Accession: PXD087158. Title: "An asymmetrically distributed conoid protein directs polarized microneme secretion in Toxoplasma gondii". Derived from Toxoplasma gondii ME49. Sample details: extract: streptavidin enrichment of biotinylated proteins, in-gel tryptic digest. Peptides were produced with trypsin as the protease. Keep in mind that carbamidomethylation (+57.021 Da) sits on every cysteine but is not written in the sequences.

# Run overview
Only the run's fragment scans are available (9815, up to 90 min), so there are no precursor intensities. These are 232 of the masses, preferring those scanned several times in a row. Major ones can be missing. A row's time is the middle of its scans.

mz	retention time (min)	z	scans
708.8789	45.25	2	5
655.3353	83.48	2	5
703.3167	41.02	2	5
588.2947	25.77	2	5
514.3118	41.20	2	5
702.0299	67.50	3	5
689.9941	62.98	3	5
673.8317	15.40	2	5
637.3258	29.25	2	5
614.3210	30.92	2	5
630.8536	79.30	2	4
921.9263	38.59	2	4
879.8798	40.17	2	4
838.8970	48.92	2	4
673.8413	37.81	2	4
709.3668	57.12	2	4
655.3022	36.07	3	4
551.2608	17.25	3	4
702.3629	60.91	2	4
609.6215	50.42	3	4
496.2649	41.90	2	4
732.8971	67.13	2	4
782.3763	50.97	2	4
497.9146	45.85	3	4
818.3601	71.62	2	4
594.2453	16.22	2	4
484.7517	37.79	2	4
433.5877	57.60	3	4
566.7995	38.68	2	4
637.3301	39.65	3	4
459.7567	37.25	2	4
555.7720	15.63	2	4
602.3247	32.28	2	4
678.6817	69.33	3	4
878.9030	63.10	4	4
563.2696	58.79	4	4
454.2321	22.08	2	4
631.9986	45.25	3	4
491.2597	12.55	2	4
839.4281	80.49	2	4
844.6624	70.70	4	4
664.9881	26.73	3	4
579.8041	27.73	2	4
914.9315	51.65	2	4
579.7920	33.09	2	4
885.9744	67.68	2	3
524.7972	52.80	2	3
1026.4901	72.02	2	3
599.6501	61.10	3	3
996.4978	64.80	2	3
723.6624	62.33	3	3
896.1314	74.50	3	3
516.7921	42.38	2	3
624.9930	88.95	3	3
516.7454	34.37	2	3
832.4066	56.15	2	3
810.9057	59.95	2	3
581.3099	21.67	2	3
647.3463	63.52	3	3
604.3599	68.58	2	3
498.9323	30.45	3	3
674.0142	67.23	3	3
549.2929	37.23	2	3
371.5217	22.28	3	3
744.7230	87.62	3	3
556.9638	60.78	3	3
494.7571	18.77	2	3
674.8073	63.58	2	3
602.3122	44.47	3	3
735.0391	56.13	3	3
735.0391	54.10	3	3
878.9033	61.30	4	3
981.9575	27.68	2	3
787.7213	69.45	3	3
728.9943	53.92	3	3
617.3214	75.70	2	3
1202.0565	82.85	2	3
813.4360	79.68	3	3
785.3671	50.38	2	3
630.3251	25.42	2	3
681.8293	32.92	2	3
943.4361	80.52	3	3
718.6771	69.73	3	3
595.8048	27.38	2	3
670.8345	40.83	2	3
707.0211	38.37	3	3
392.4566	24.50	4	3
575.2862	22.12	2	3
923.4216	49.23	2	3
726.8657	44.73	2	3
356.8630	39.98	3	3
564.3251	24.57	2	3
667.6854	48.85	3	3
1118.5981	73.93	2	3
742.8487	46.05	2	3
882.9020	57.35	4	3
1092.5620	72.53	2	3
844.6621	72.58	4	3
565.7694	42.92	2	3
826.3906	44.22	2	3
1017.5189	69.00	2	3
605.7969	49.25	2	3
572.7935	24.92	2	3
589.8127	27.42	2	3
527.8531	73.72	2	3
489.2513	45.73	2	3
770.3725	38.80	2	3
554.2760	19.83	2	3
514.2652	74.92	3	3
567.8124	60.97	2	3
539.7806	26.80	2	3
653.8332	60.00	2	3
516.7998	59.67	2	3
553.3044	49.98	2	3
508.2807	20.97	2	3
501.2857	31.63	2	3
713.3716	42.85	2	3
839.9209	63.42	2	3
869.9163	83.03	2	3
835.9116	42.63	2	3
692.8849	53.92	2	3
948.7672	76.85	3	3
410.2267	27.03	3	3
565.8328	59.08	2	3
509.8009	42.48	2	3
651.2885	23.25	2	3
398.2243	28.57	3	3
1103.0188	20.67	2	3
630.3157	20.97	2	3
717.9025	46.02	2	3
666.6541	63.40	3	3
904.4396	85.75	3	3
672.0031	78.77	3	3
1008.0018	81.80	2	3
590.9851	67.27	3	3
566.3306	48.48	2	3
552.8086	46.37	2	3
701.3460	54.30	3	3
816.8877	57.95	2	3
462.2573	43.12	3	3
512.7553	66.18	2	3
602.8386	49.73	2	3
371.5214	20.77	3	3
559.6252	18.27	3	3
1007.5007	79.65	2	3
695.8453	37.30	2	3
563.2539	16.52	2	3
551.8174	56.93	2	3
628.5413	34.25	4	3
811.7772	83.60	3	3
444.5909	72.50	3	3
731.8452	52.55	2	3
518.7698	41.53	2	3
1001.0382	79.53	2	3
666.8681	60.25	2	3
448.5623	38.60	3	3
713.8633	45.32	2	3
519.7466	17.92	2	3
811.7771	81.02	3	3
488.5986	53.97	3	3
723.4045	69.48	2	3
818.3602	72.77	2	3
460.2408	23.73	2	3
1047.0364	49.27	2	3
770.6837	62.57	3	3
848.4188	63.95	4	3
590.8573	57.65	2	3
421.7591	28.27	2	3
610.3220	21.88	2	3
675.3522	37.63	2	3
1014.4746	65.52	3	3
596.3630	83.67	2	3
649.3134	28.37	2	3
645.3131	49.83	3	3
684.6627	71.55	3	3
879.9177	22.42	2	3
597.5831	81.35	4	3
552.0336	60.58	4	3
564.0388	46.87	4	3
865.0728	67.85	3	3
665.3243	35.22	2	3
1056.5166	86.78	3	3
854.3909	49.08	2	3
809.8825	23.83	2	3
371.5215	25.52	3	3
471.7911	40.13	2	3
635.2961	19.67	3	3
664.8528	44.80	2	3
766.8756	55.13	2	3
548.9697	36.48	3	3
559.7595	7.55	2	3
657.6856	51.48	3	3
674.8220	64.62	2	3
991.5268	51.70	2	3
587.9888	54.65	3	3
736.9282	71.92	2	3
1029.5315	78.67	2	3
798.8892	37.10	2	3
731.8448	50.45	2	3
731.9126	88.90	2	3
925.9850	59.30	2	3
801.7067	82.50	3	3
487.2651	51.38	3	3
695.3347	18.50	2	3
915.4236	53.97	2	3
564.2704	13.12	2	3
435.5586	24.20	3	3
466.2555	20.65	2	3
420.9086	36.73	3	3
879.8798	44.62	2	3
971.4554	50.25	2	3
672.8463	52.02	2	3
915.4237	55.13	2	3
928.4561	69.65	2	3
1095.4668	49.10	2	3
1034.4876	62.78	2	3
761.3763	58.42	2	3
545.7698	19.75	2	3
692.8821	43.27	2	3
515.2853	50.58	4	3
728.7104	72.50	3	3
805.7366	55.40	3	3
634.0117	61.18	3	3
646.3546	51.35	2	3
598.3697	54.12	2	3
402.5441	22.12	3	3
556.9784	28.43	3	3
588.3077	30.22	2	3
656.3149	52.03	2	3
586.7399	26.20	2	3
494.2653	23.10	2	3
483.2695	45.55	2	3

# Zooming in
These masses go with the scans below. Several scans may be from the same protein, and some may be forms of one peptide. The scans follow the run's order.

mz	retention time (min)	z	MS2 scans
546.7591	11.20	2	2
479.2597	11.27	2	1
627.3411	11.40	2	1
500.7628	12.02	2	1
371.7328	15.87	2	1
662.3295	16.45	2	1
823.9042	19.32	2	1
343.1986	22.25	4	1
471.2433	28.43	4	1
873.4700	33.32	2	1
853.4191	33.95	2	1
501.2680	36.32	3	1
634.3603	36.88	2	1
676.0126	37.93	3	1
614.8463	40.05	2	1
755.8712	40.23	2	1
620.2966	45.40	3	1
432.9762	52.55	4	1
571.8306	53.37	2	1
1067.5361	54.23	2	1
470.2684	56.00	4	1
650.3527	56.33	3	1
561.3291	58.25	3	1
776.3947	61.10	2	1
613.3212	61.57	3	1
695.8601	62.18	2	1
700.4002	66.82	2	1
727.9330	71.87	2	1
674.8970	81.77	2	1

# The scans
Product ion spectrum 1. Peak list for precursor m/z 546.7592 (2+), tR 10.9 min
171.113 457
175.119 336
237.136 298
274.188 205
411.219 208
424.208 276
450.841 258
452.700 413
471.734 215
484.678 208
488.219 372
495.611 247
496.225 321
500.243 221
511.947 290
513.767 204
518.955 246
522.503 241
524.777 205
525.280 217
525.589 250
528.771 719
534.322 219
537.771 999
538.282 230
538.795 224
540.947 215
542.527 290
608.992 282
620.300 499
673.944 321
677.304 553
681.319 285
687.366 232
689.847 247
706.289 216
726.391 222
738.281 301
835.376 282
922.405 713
What it could be:
#1 VASGTCAGDVR: 0.99
Protein: WD domain, G-beta repeat-containing protein (TGME49_312260, A0A125YNP4)
Annotated peaks:
y9 922.405
y6 677.304
b2 171.113
y9-H2O(2+) 452.700
y10-H2O(2+) 488.219
y1 175.119
y8 835.376
y5-NH3 500.243
y2 274.188

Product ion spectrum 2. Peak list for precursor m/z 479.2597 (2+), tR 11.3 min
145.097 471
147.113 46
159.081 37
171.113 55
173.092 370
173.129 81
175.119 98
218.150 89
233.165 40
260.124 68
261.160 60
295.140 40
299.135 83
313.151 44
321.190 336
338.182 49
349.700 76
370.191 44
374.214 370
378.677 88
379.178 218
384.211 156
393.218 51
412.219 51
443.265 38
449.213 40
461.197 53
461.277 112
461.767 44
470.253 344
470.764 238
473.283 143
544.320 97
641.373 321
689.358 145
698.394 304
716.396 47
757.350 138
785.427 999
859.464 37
What it could be:
#1 TASGPAVGAAR: 0.99
Protein: Uncharacterized protein (TGME49_235420, S8GE84)
Annotated peaks:
y9 785.427
a2 145.097
y4 374.214
b2 173.092
prec-H2O(2+) 470.253
y7(2+) 321.190
y7 641.373
y8 698.394
y9-H2O(2+) 384.211
y5 473.283
y1 175.119
y6 544.320
b4-H2O 299.135
y8(2+) 349.700
b3 260.124
int. AV 171.113
y9(2+) 393.218
int. ASGP 313.151

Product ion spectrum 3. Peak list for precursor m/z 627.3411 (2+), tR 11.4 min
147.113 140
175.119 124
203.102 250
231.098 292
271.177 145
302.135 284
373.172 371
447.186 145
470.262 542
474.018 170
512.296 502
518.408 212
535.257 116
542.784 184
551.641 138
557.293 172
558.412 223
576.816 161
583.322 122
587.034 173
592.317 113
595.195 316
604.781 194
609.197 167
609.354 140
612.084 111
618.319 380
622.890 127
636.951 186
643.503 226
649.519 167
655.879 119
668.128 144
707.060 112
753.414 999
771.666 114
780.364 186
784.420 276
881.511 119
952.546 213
What it could be:
#1 TEAAKPVSPPEK: 0.99
Protein: dihydrolipoyllysine-residue succinyltransferase (TGME49_219550, A0A125YJF1)
Annotated peaks:
y7 753.414
y4 470.262
y10(2+) 512.296
b4 373.172
b2 231.098
b3 302.135
b8 784.420
a2 203.102
y9 952.546
y5 557.293
y11(2+) 576.816
int. AAK 271.177
y1 147.113
y8 881.511

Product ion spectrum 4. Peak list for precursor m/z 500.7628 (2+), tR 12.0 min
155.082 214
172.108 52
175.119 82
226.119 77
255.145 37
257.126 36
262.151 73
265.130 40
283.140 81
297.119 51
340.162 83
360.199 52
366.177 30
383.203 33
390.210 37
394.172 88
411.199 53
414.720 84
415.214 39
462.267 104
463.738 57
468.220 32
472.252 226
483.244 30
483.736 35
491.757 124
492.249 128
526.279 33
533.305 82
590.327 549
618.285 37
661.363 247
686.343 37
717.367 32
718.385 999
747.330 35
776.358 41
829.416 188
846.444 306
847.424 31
What it could be:
#1 GPQGAGASLSR: 0.99
Protein: Uncharacterized protein (TGME49_235420, S8GE84)
Annotated peaks:
y8 718.385
y6 590.327
y9 846.444
y7 661.363
y10(2+) 472.252
b2 155.082
y9-NH3 829.416
prec-NH3(2+) 492.249
prec-H2O(2+) 491.757
y4 462.267
b5-NH3 394.172
y9-H2O(2+) 414.720
b4 340.162
y5 533.305
y1 175.119
b3 283.140
int. PQ 226.119
y2 262.151
y10-NH3(2+) 463.738
b5 411.199
b3-H2O 265.130
y9-NH3(2+) 415.214
a3 255.145
int. QGA 257.126
a5 383.203
b6 468.220

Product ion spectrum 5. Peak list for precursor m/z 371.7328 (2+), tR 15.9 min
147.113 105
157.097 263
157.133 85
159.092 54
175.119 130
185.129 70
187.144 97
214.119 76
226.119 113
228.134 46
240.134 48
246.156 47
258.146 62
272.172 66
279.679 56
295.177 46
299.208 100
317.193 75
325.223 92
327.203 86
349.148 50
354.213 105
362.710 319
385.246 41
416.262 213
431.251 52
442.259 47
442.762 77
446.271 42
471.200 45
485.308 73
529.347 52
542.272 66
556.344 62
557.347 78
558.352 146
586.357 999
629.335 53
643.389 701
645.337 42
What it could be:
#1 VGGLVAAR: 0.99
Protein: Uncharacterized protein (TGME49_235420, S8GE84)
Annotated peaks:
y7 643.389
b2 157.097
y4 416.262
y1 175.119
a4 299.208
b4 327.203
b3 214.119
y3 317.193
y5 529.347
y2 246.156
int. GGL 228.134

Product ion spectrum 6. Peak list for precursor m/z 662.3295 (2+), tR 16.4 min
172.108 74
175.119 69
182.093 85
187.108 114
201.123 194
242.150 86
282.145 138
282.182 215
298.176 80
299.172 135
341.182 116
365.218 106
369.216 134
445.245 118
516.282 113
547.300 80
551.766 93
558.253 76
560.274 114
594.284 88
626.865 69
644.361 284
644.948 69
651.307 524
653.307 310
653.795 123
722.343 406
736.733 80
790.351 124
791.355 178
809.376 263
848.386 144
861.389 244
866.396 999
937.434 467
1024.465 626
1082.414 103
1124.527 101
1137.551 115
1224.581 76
What it could be:
#1 VSLSAGSAGTSGSSR: 0.99
Protein: Uncharacterized protein (TGME49_235420, S8GE84)
Annotated peaks:
y10 866.396
y12 1024.465
y7 651.307
y11 937.434
y8 722.343
y9 809.376
b3-H2O 282.182
int. SL 201.123
y10-H2O 848.386
b4-H2O 369.216
y13 1137.551
b2 187.108
y13-H2O(2+) 560.274
y6 594.284
y14 1224.581
y1 175.119

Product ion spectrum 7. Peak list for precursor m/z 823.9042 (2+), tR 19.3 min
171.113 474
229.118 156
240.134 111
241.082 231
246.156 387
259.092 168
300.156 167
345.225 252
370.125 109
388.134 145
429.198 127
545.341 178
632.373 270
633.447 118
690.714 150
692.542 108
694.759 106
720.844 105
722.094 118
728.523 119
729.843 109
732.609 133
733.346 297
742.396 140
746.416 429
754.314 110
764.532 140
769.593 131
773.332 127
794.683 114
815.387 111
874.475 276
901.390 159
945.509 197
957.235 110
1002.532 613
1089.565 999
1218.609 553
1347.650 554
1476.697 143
What it could be:
#1 AVEEESGAQNSTVVAR: 0.99
Protein: Uncharacterized protein (TGME49_235420, S8GE84)
Annotated peaks:
y11 1089.565
y10 1002.532
y13 1347.650
y12 1218.609
b2 171.113
y7 746.416
y2 246.156
y8 874.475
y6 632.373
y3 345.225
int. EE-H2O 241.082
y9 945.509
y5 545.341
int. EE 259.092
b3 300.156
b9 901.390
int. VE 229.118
int. EEE 388.134
y14 1476.697
b4 429.198
b8 773.332
prec-NH3(2+) 815.387
int. EEE-H2O 370.125
y14-H2O(2+) 729.843

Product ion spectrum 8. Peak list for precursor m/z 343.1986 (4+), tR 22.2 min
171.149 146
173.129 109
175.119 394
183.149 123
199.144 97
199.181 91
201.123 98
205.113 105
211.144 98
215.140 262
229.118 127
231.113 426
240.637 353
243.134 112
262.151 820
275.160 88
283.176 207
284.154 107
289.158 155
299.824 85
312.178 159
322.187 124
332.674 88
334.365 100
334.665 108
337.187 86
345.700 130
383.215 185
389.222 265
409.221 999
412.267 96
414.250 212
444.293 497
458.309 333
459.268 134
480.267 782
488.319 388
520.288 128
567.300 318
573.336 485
What it could be:
#1 LGTHALPLSPAHR: 0.99
Protein: Uncharacterized protein (TGME49_235420, S8GE84)
Annotated peaks:
b4 409.221
y4 480.267
y1 175.119
y4(2+) 240.637
y5 567.300
y7(2+) 389.222
y3 383.215
y2 312.178
b7(2+) 345.700
int. HAL 322.187
y5(2+) 284.154
b4(2+) 205.113

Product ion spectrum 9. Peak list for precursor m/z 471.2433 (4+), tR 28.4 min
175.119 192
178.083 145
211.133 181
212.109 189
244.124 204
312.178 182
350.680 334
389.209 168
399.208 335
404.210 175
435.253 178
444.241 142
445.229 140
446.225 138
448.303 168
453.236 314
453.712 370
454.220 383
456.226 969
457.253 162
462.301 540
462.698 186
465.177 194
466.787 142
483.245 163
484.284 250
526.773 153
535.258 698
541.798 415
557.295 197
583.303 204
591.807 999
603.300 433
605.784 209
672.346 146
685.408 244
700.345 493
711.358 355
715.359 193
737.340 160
What it could be:
#1 KFGQPNPHYIPFGSHR: 0.99
Protein: Uncharacterized protein (TGME49_235420, S8GE84)
Annotated peaks:
b10(2+) 591.807
y4 456.226
y5 603.300
y12(2+) 711.358
y3 399.208
y6(2+) 350.680
y1 175.119
y2 312.178
y10(3+) 404.210
b6 672.346

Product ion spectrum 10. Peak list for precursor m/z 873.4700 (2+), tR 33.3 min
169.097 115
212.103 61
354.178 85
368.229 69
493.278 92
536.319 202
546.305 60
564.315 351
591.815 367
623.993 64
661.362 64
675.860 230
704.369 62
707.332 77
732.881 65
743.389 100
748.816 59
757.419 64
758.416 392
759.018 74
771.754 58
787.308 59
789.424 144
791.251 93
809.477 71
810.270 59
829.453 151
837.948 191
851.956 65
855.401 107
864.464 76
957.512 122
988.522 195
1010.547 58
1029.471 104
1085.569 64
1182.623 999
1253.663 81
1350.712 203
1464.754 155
What it could be:
#1 APLGGPAPGAQAPGATAVSR: 0.99
Protein: Uncharacterized protein (TGME49_235420, S8GE84)
Annotated peaks:
y13 1182.623
y8 758.416
y13(2+) 591.815
b7 564.315
y15(2+) 675.860
y15 1350.712
a7 536.319
b12 988.522
y19(2+) 837.948
y17 1464.754
y9 829.453
b10 789.424
y10 957.512
b2 169.097
b6 493.278
int. PGAQ 354.178
y14 1253.663
prec-H2O(2+) 864.464
y17(2+) 732.881
b8 661.362
b13 1085.569
y16(2+) 704.369
int. GGP 212.103
b7-H2O 546.305
y11-H2O 1010.547

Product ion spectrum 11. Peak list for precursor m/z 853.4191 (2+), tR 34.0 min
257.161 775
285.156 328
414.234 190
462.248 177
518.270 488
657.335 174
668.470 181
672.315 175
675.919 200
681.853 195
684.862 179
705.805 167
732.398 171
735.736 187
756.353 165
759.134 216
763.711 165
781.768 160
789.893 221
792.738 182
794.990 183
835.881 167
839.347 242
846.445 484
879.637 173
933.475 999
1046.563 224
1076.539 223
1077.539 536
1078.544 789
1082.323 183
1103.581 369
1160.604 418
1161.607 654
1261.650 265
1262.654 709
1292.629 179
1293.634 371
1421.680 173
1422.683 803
What it could be:
#1 GAGVCTGGLSGGTLGASGAR: 0.90
Protein: Uncharacterized protein (TGME49_235420, S8GE84)
Annotated peaks:
y11 933.475
a4 257.161
y6 518.270
y10 846.445
y14 1160.604
y13 1103.581
b4 285.156
y15 1261.650
y12 1046.563
y16 1421.680
y8 732.398

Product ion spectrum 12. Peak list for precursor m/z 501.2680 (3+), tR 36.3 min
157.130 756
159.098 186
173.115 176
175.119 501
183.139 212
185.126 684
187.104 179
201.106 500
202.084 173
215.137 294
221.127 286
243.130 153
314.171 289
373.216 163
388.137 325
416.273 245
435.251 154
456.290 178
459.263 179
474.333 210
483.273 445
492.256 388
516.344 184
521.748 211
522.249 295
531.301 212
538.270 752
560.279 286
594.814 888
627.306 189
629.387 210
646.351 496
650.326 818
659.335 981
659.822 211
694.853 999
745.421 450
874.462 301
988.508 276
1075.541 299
What it could be:
#1 IAELSNEVDDLKR: 0.99
Protein: Hook protein (TGME49_289100, S8EWU3)
Annotated peaks:
y12(2+) 694.853
y11(2+) 659.335
y10(2+) 594.814
y11-H2O(2+) 650.326
y9(2+) 538.270
b2 185.126
y1 175.119
y5 646.351
y6 745.421
y7 874.462
y9 1075.541
b3 314.171
y8 988.508
y6(2+) 373.216

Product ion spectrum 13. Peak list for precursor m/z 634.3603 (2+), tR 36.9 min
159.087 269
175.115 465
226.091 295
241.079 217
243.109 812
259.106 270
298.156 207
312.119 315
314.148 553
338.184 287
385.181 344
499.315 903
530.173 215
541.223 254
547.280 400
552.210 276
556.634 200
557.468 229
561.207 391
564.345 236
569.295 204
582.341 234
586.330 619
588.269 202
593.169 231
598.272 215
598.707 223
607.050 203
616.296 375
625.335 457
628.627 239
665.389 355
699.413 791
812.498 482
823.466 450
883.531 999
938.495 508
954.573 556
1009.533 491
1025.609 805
What it could be:
#1 NQAAALLSPQVR: 0.99
Protein: Uncharacterized protein (TGME49_235420, S8GE84)
Annotated peaks:
y8 883.531
b2 243.109
y10 1025.609
y6 699.413
y5 586.330
y9 954.573
b3 314.148
y7 812.498
b4 385.181

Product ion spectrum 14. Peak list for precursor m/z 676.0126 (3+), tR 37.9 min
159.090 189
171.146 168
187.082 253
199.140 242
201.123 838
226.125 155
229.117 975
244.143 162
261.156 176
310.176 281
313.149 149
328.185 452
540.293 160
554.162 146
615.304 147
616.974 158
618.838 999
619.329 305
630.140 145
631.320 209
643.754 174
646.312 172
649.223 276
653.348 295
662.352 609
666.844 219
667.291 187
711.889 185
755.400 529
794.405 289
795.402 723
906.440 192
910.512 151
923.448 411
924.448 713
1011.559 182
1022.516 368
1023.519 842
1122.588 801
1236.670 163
What it could be:
#1 GESGSVSVSPQTASVIHVER: 0.90
Protein: Uncharacterized protein (TGME49_217480, A0A125YJJ2)
Annotated peaks:
y11(2+) 618.838
y10-NH3 1122.588
y12(2+) 662.352
y14(2+) 755.400
y12-H2O(2+) 653.348
y13(2+) 711.889
y9 1011.559
y11 1236.670
y4 540.293
y8 910.512
int. SPQ 313.149
Likely interfering peptide: EVVVEYEQLNK (2+, m/z 675.35): b2 229.117, y2 261.156, b3 328.185, y6 794.405, y7 923.448, y8 1022.516

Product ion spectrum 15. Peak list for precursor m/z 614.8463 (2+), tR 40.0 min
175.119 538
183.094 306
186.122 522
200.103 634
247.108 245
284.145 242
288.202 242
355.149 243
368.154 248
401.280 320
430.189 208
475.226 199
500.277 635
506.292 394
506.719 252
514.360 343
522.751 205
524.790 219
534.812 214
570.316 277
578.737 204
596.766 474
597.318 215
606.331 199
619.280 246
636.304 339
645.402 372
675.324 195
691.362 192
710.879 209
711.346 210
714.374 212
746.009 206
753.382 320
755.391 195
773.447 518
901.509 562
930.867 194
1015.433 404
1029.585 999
What it could be:
#1 AQQQQMLLLR: 0.99
Protein: Uncharacterized protein (TGME49_217480, A0A125YJJ2)
Annotated peaks:
y8 1029.585
b2 200.103
y1 175.119
y5 645.402
y3 401.280
y2 288.202
prec-NH3(2+) 606.331

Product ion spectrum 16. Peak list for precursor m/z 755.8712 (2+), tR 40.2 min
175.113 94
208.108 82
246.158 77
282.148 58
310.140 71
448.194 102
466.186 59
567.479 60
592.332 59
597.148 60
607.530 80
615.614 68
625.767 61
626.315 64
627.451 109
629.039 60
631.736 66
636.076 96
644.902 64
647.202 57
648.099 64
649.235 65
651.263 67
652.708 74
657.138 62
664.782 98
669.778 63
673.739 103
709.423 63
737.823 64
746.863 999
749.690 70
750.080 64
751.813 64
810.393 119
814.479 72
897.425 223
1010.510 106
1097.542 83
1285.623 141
What it could be:
#1 QPTSSLSSQFAMAR: 0.90
Protein: Uncharacterized protein (TGME49_235420, S8GE84)
Annotated peaks:
prec-H2O(2+) 746.863
y8 897.425
y12 1285.623
y7 810.393
y9 1010.510
y10 1097.542
b2-H2O 208.108
y2 246.158
b3-NH3 310.140

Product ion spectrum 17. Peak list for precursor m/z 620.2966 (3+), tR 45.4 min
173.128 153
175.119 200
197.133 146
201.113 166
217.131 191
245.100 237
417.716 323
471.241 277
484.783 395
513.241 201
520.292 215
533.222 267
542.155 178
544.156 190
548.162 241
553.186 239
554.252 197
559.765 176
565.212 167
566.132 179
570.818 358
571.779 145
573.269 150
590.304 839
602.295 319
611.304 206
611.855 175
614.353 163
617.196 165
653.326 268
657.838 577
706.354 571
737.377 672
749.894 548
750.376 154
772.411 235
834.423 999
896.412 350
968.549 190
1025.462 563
What it could be:
#1 SLSHEVQDEPFGWTAR: 0.90
Protein: Nuclease and tudor domain-containing protein (SND1, A0A125YS68)
Annotated peaks:
y7 834.423
y5 590.304
y6 737.377
b9 1025.462
b8 896.412
y7(2+) 417.716
b6 653.326
y1 175.119
b5 554.252
a2 173.128

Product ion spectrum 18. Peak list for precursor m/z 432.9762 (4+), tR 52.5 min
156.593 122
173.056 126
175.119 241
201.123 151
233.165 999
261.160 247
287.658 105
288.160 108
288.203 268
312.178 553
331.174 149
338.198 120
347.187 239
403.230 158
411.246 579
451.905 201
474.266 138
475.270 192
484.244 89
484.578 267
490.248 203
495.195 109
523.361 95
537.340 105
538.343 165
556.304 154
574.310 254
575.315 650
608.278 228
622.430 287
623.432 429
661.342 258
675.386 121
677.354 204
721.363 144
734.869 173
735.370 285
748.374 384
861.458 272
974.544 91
What it could be:
#1 FLDGANHLLSSYVHR: 0.99
Protein: Uncharacterized protein (TGME49_235420, S8GE84)
Annotated peaks:
a2 233.165
y3 411.246
y2 312.178
y6 748.374
y13(2+) 13C 735.370
y7 861.458
y5 661.342
y4 574.310
b2 261.160
y1 175.119
y12(2+) 677.354
y13(3+) 490.248
y12(3+) 451.905
y13(2+) 734.869
y9(2+) 556.304
int. LS 201.123
y5(2+) 331.174
int. DG 173.056
y2(2+) 156.593
y4(2+) 287.658
y8 974.544

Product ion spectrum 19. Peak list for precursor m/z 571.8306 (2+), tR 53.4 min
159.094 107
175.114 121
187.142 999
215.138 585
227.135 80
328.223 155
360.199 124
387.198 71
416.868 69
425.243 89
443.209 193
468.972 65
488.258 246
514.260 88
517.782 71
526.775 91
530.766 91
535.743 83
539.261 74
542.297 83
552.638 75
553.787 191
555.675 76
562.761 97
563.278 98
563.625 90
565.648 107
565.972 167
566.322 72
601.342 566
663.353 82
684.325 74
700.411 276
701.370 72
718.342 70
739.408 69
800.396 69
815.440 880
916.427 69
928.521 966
What it could be:
#1 TLLDVIQGQR: 0.99
Protein: phenylalanine--tRNA ligase (TGME49_234505, A0A125YPN6)
Annotated peaks:
a2 187.142
y8 928.521
y7 815.440
b2 215.138
y5 601.342
y6 700.411
y4 488.258
b3 328.223
y3 360.199
b4-H2O 425.243

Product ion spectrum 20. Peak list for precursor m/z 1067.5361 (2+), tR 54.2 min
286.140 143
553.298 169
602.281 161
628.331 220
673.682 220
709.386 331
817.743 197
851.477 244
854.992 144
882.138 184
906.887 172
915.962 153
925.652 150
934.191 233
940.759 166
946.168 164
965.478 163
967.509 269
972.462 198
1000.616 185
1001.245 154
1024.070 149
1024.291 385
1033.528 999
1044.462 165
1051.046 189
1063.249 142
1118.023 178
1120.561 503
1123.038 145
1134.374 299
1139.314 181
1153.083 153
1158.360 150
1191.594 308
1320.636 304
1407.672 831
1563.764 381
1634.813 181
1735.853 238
What it could be:
#1 DLGLTAGVSEASPSAGSITSASR: 0.90
Protein: Uncharacterized protein (TGME49_235420, S8GE84)
Annotated peaks:
y11 1033.528
y15 1407.672
y12 1120.561
y17 1563.764
b8-H2O 709.386
y13 1191.594
y14 1320.636
y19 1735.853
b7 628.331
y18 1634.813
b6-H2O 553.298
y20-H2O(2+) 915.962
b3 286.140

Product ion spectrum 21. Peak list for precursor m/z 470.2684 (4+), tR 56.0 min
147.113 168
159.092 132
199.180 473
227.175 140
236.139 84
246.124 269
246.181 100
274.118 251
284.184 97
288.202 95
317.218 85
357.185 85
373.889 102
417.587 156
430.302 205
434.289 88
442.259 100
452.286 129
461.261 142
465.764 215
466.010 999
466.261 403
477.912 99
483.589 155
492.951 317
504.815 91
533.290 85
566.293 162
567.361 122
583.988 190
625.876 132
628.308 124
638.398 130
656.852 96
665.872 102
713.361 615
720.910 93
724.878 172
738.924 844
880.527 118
What it could be:
#1 KSWPELEKELAHLAVK: 0.99
Protein: dihydrolipoyllysine-residue succinyltransferase (TGME49_219550, A0A125YJF1)
Annotated peaks:
prec-NH3(4+) 466.010
y13(2+) 738.924
prec-NH3(4+) 13C 466.261
y13(3+) 492.951
int. SW-CO 246.124
int. SW 274.118
prec-H2O(4+) 465.764
y4 430.302
y15(3+) 583.988
b12(2+) 724.878
y1 147.113
y11(3+) 417.587
b12(3+) 483.589
y11(2+) 625.876
W immonium 159.092
y6 638.398
b5 628.308
y5 567.361
y8 880.527
y2 246.181
y5(2+) 284.184
y9(2+) 504.815
y3 317.218

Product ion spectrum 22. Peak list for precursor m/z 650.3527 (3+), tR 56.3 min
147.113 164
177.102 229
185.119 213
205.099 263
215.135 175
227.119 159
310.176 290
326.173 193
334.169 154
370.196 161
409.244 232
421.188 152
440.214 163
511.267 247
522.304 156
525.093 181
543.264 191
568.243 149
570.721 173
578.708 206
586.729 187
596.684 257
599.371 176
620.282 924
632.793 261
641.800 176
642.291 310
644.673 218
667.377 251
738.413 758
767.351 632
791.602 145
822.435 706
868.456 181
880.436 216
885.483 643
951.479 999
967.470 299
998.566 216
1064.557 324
What it could be:
#1 KVPEVNAFIEGNEIVYK: 0.99
Protein: dihydrolipoyllysine-residue succinyltransferase (TGME49_219550, A0A125YJF1)
Annotated peaks:
y8 951.479
b7 738.413
y7 822.435
b8 885.483
y9 1064.557
y2 310.176
b6 667.377
y3 409.244
prec-NH3(3+) 644.673
b9 998.566
int. VPE 326.173
b8-NH3 868.456
y1 147.113
int. PEVN 440.214

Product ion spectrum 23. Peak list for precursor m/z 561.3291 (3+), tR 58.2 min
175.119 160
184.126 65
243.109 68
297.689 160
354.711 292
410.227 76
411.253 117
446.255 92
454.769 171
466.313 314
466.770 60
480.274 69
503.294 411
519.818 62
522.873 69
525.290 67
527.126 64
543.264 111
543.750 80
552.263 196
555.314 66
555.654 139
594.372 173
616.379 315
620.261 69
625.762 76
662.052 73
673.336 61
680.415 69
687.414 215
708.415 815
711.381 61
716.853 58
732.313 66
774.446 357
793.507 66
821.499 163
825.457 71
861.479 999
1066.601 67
What it could be:
#1 RLPVQNISSALSQLR: 0.99
Protein: Uncharacterized protein (TGME49_217480, A0A125YJJ2)
Annotated peaks:
y8 861.479
b6 708.415
y4 503.294
y7 774.446
y5 616.379
b4 466.313
b6(2+) 354.711
y6 687.414
b5 594.372
b8(2+) 454.769
b7 821.499
b5(2+) 297.689
y1 175.119
prec-NH3(3+) 555.654
b7(2+) 411.253
b8-NH3(2+) 446.255
a6 680.415
int. QN 243.109
b10-NH3(2+) 525.290
b10 1066.601
a7 793.507
b3(2+) 184.126

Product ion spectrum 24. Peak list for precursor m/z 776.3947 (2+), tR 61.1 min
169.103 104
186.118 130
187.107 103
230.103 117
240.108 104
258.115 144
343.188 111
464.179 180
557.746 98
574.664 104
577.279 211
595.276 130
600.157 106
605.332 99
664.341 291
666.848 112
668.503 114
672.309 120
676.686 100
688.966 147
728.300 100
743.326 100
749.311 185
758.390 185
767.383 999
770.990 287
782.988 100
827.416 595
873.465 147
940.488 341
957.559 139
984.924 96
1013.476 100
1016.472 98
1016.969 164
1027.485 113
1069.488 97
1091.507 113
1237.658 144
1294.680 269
What it could be:
#1 QEGPSLLYSFSAPR: 0.90
Protein: Uncharacterized protein (TGME49_235420, S8GE84)
Annotated peaks:
prec-H2O(2+) 767.383
y8 940.488
y6 664.341
y12 1294.680
y11 1237.658
b6-NH3 595.276

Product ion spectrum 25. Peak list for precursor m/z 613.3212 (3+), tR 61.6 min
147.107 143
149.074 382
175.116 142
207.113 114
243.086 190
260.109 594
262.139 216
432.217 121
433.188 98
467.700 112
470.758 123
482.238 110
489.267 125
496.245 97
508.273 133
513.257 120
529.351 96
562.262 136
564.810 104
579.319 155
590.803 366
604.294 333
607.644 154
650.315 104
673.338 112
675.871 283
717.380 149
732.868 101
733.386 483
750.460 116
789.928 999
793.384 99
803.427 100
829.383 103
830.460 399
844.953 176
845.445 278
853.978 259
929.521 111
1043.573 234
What it could be:
#1 MQIDGIHNVLIDNIDK: 0.99
Protein: Vesicle-associated membrane protein, putative (TGME49_230430, A0A125YLL7)
Annotated peaks:
y14(2+) 789.928
b2 260.109
y13(2+) 733.386
y7 830.460
y5 604.294
y12(2+) 675.871
y15-NH3(2+) 845.445
y9 1043.573
y2 262.139
y15-H2O(2+) 844.953
prec-NH3(3+) 607.644
y6 717.380
y4 489.267
y8 929.521

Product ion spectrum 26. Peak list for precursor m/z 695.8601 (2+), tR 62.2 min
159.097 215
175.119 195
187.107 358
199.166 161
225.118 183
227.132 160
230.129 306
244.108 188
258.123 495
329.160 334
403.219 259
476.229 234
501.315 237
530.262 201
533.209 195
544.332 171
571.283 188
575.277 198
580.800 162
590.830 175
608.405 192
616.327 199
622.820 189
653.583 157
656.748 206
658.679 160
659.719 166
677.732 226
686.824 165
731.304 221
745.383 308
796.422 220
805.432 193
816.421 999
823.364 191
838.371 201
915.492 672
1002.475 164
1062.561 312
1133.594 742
What it could be:
#1 AWAFVAEDAALAR: 0.99
Protein: Uncharacterized protein (TGME49_217480, A0A125YJJ2)
Annotated peaks:
y8 816.421
y11 1133.594
y9 915.492
b2 258.123
b3 329.160
y10 1062.561
y7 745.383
a2 230.129
y5 501.315
b4 476.229
y1 175.119

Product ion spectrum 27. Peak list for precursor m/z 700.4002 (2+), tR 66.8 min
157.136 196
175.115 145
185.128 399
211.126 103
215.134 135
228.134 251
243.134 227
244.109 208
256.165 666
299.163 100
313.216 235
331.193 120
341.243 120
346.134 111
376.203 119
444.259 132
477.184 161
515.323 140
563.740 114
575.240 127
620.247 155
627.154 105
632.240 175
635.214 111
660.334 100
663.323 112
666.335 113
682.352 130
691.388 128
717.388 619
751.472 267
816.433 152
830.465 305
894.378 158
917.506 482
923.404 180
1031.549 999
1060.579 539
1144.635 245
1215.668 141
What it could be:
#1 LAALNSLSDALGVR: 0.99
Protein: Uncharacterized protein (TGME49_235420, S8GE84)
Annotated peaks:
y10 1031.549
b3 256.165
y7 717.388
y9 917.506
b2 185.128
y8 830.465
int. LN 228.134
y11 1144.635
a2 157.136
y12 1215.668
y5 515.323
prec-H2O(2+) 691.388

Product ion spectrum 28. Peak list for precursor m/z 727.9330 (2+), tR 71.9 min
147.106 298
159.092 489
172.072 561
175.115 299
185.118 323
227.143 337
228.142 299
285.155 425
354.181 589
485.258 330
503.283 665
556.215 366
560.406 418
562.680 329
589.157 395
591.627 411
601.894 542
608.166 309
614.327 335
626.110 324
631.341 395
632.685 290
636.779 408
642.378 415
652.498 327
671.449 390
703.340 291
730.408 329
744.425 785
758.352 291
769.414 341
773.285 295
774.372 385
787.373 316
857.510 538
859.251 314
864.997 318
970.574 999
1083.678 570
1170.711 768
What it could be:
#1 GNISILLLQN[+0.9840]GLAK: 0.90
Protein: Nuclease and tudor domain-containing protein (SND1, A0A125YS68)
Annotated peaks:
y7 744.425
y11 1170.711
y5 503.283
b4-H2O 354.181
y10 1083.678
b2 172.072
y8 857.510
b3 285.155
y6 631.341

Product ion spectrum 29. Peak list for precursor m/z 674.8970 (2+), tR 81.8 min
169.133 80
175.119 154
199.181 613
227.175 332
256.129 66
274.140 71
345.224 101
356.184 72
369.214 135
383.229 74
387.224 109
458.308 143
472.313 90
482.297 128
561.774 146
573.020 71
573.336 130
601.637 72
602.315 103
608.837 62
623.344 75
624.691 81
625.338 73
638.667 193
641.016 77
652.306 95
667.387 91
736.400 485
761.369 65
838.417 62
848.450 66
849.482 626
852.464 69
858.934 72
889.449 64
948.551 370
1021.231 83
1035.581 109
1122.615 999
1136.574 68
What it could be:
#1 LLSSVLYDLGLR: 0.99
Protein: Hook protein (TGME49_289100, S8EWU3)
Annotated peaks:
y10 1122.615
y7 849.482
a2 199.181
y6 736.400
y8 948.551
b2 227.175
y1 175.119
y4 458.308
y5 573.336
b5-H2O 482.297
y9 1035.581
int. LSSV 387.224
y3 345.224
b4-H2O 383.229
int. SSV 274.140
int. SSV-H2O 256.129

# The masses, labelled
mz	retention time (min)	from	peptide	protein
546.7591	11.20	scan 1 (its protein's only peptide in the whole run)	VASGTCAGDVR	WD domain, G-beta repeat-containing protein (A0A125YNP4) (rests on one peptide)
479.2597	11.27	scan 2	TASGPAVGAAR	Uncharacterized protein (S8GE84)
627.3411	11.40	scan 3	TEAAKPVSPPEK	dihydrolipoyllysine-residue succinyltransferase (A0A125YJF1)
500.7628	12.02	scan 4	GPQGAGASLSR	Uncharacterized protein (S8GE84)
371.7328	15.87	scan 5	VGGLVAAR	Uncharacterized protein (S8GE84)
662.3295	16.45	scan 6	VSLSAGSAGTSGSSR	Uncharacterized protein (S8GE84)
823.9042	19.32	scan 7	AVEEESGAQNSTVVAR	Uncharacterized protein (S8GE84)
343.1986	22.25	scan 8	LGTHALPLSPAHR	Uncharacterized protein (S8GE84)
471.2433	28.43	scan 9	KFGQPNPHYIPFGSHR	Uncharacterized protein (S8GE84)
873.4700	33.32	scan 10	APLGGPAPGAQAPGATAVSR	Uncharacterized protein (S8GE84)
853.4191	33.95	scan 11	GAGVCTGGLSGGTLGASGAR	Uncharacterized protein (S8GE84)
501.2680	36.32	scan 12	IAELSNEVDDLKR	Hook protein (S8EWU3)
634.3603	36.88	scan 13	NQAAALLSPQVR	Uncharacterized protein (S8GE84)
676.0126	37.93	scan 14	GESGSVSVSPQTASVIHVER	Uncharacterized protein (A0A125YJJ2)
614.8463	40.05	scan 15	AQQQQMLLLR	Uncharacterized protein (A0A125YJJ2)
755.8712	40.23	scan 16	QPTSSLSSQFAMAR	Uncharacterized protein (S8GE84)
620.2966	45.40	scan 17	SLSHEVQDEPFGWTAR	SND1
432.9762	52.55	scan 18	FLDGANHLLSSYVHR	Uncharacterized protein (S8GE84)
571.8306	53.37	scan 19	TLLDVIQGQR	phenylalanine--tRNA ligase (A0A125YPN6)
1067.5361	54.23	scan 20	DLGLTAGVSEASPSAGSITSASR	Uncharacterized protein (S8GE84)
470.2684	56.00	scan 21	KSWPELEKELAHLAVK	dihydrolipoyllysine-residue succinyltransferase (A0A125YJF1)
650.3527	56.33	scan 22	KVPEVNAFIEGNEIVYK	dihydrolipoyllysine-residue succinyltransferase (A0A125YJF1)
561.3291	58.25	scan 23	RLPVQNISSALSQLR	Uncharacterized protein (A0A125YJJ2)
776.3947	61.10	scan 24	QEGPSLLYSFSAPR	Uncharacterized protein (S8GE84)
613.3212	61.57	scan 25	MQIDGIHNVLIDNIDK	Vesicle-associated membrane protein, putative (A0A125YLL7)
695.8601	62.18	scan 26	AWAFVAEDAALAR	Uncharacterized protein (A0A125YJJ2)
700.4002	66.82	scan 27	LAALNSLSDALGVR	Uncharacterized protein (S8GE84)
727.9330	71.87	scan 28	GNISILLLQN[+0.9840]GLAK	SND1
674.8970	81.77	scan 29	LLSSVLYDLGLR	Hook protein (S8EWU3)

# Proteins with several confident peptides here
- Scans 2, 4, 5, 6, 7, 8, 9, 10, 11, 13, 16, 18, 20, 24 and 27: 15 peptides of Uncharacterized protein (TGME49_235420, S8GE84). These scans cover residues 158-165, 284-295, 582-604, 890-902, 971-981, 1323-1342, 1358-1368, 1378-1397, 1420-1435, 1472-1487, 2333-2347, 2395-2408, 2431-2459 and 2603-2616 of its 4118 residues.
- Scans 3, 21 and 22: 3 peptides of dihydrolipoyllysine-residue succinyltransferase (TGME49_219550, A0A125YJF1). These scans cover residues 194-205, 313-329 and 355-370 of its 470 residues.
- Scans 12 and 29: 2 peptides of Hook protein (TGME49_289100, S8EWU3). These scans cover residues 477-489 and 641-652 of its 698 residues.
- Scans 14, 15, 23 and 26: 4 peptides of Uncharacterized protein (TGME49_217480, A0A125YJJ2). These scans cover residues 243-255, 1363-1377, 1426-1435 and 1469-1488 of its 1589 residues.
- Scans 17 and 28: 2 peptides of Nuclease and tudor domain-containing protein (SND1, A0A125YS68). These scans cover residues 47-62 and 276-289 of its 941 residues.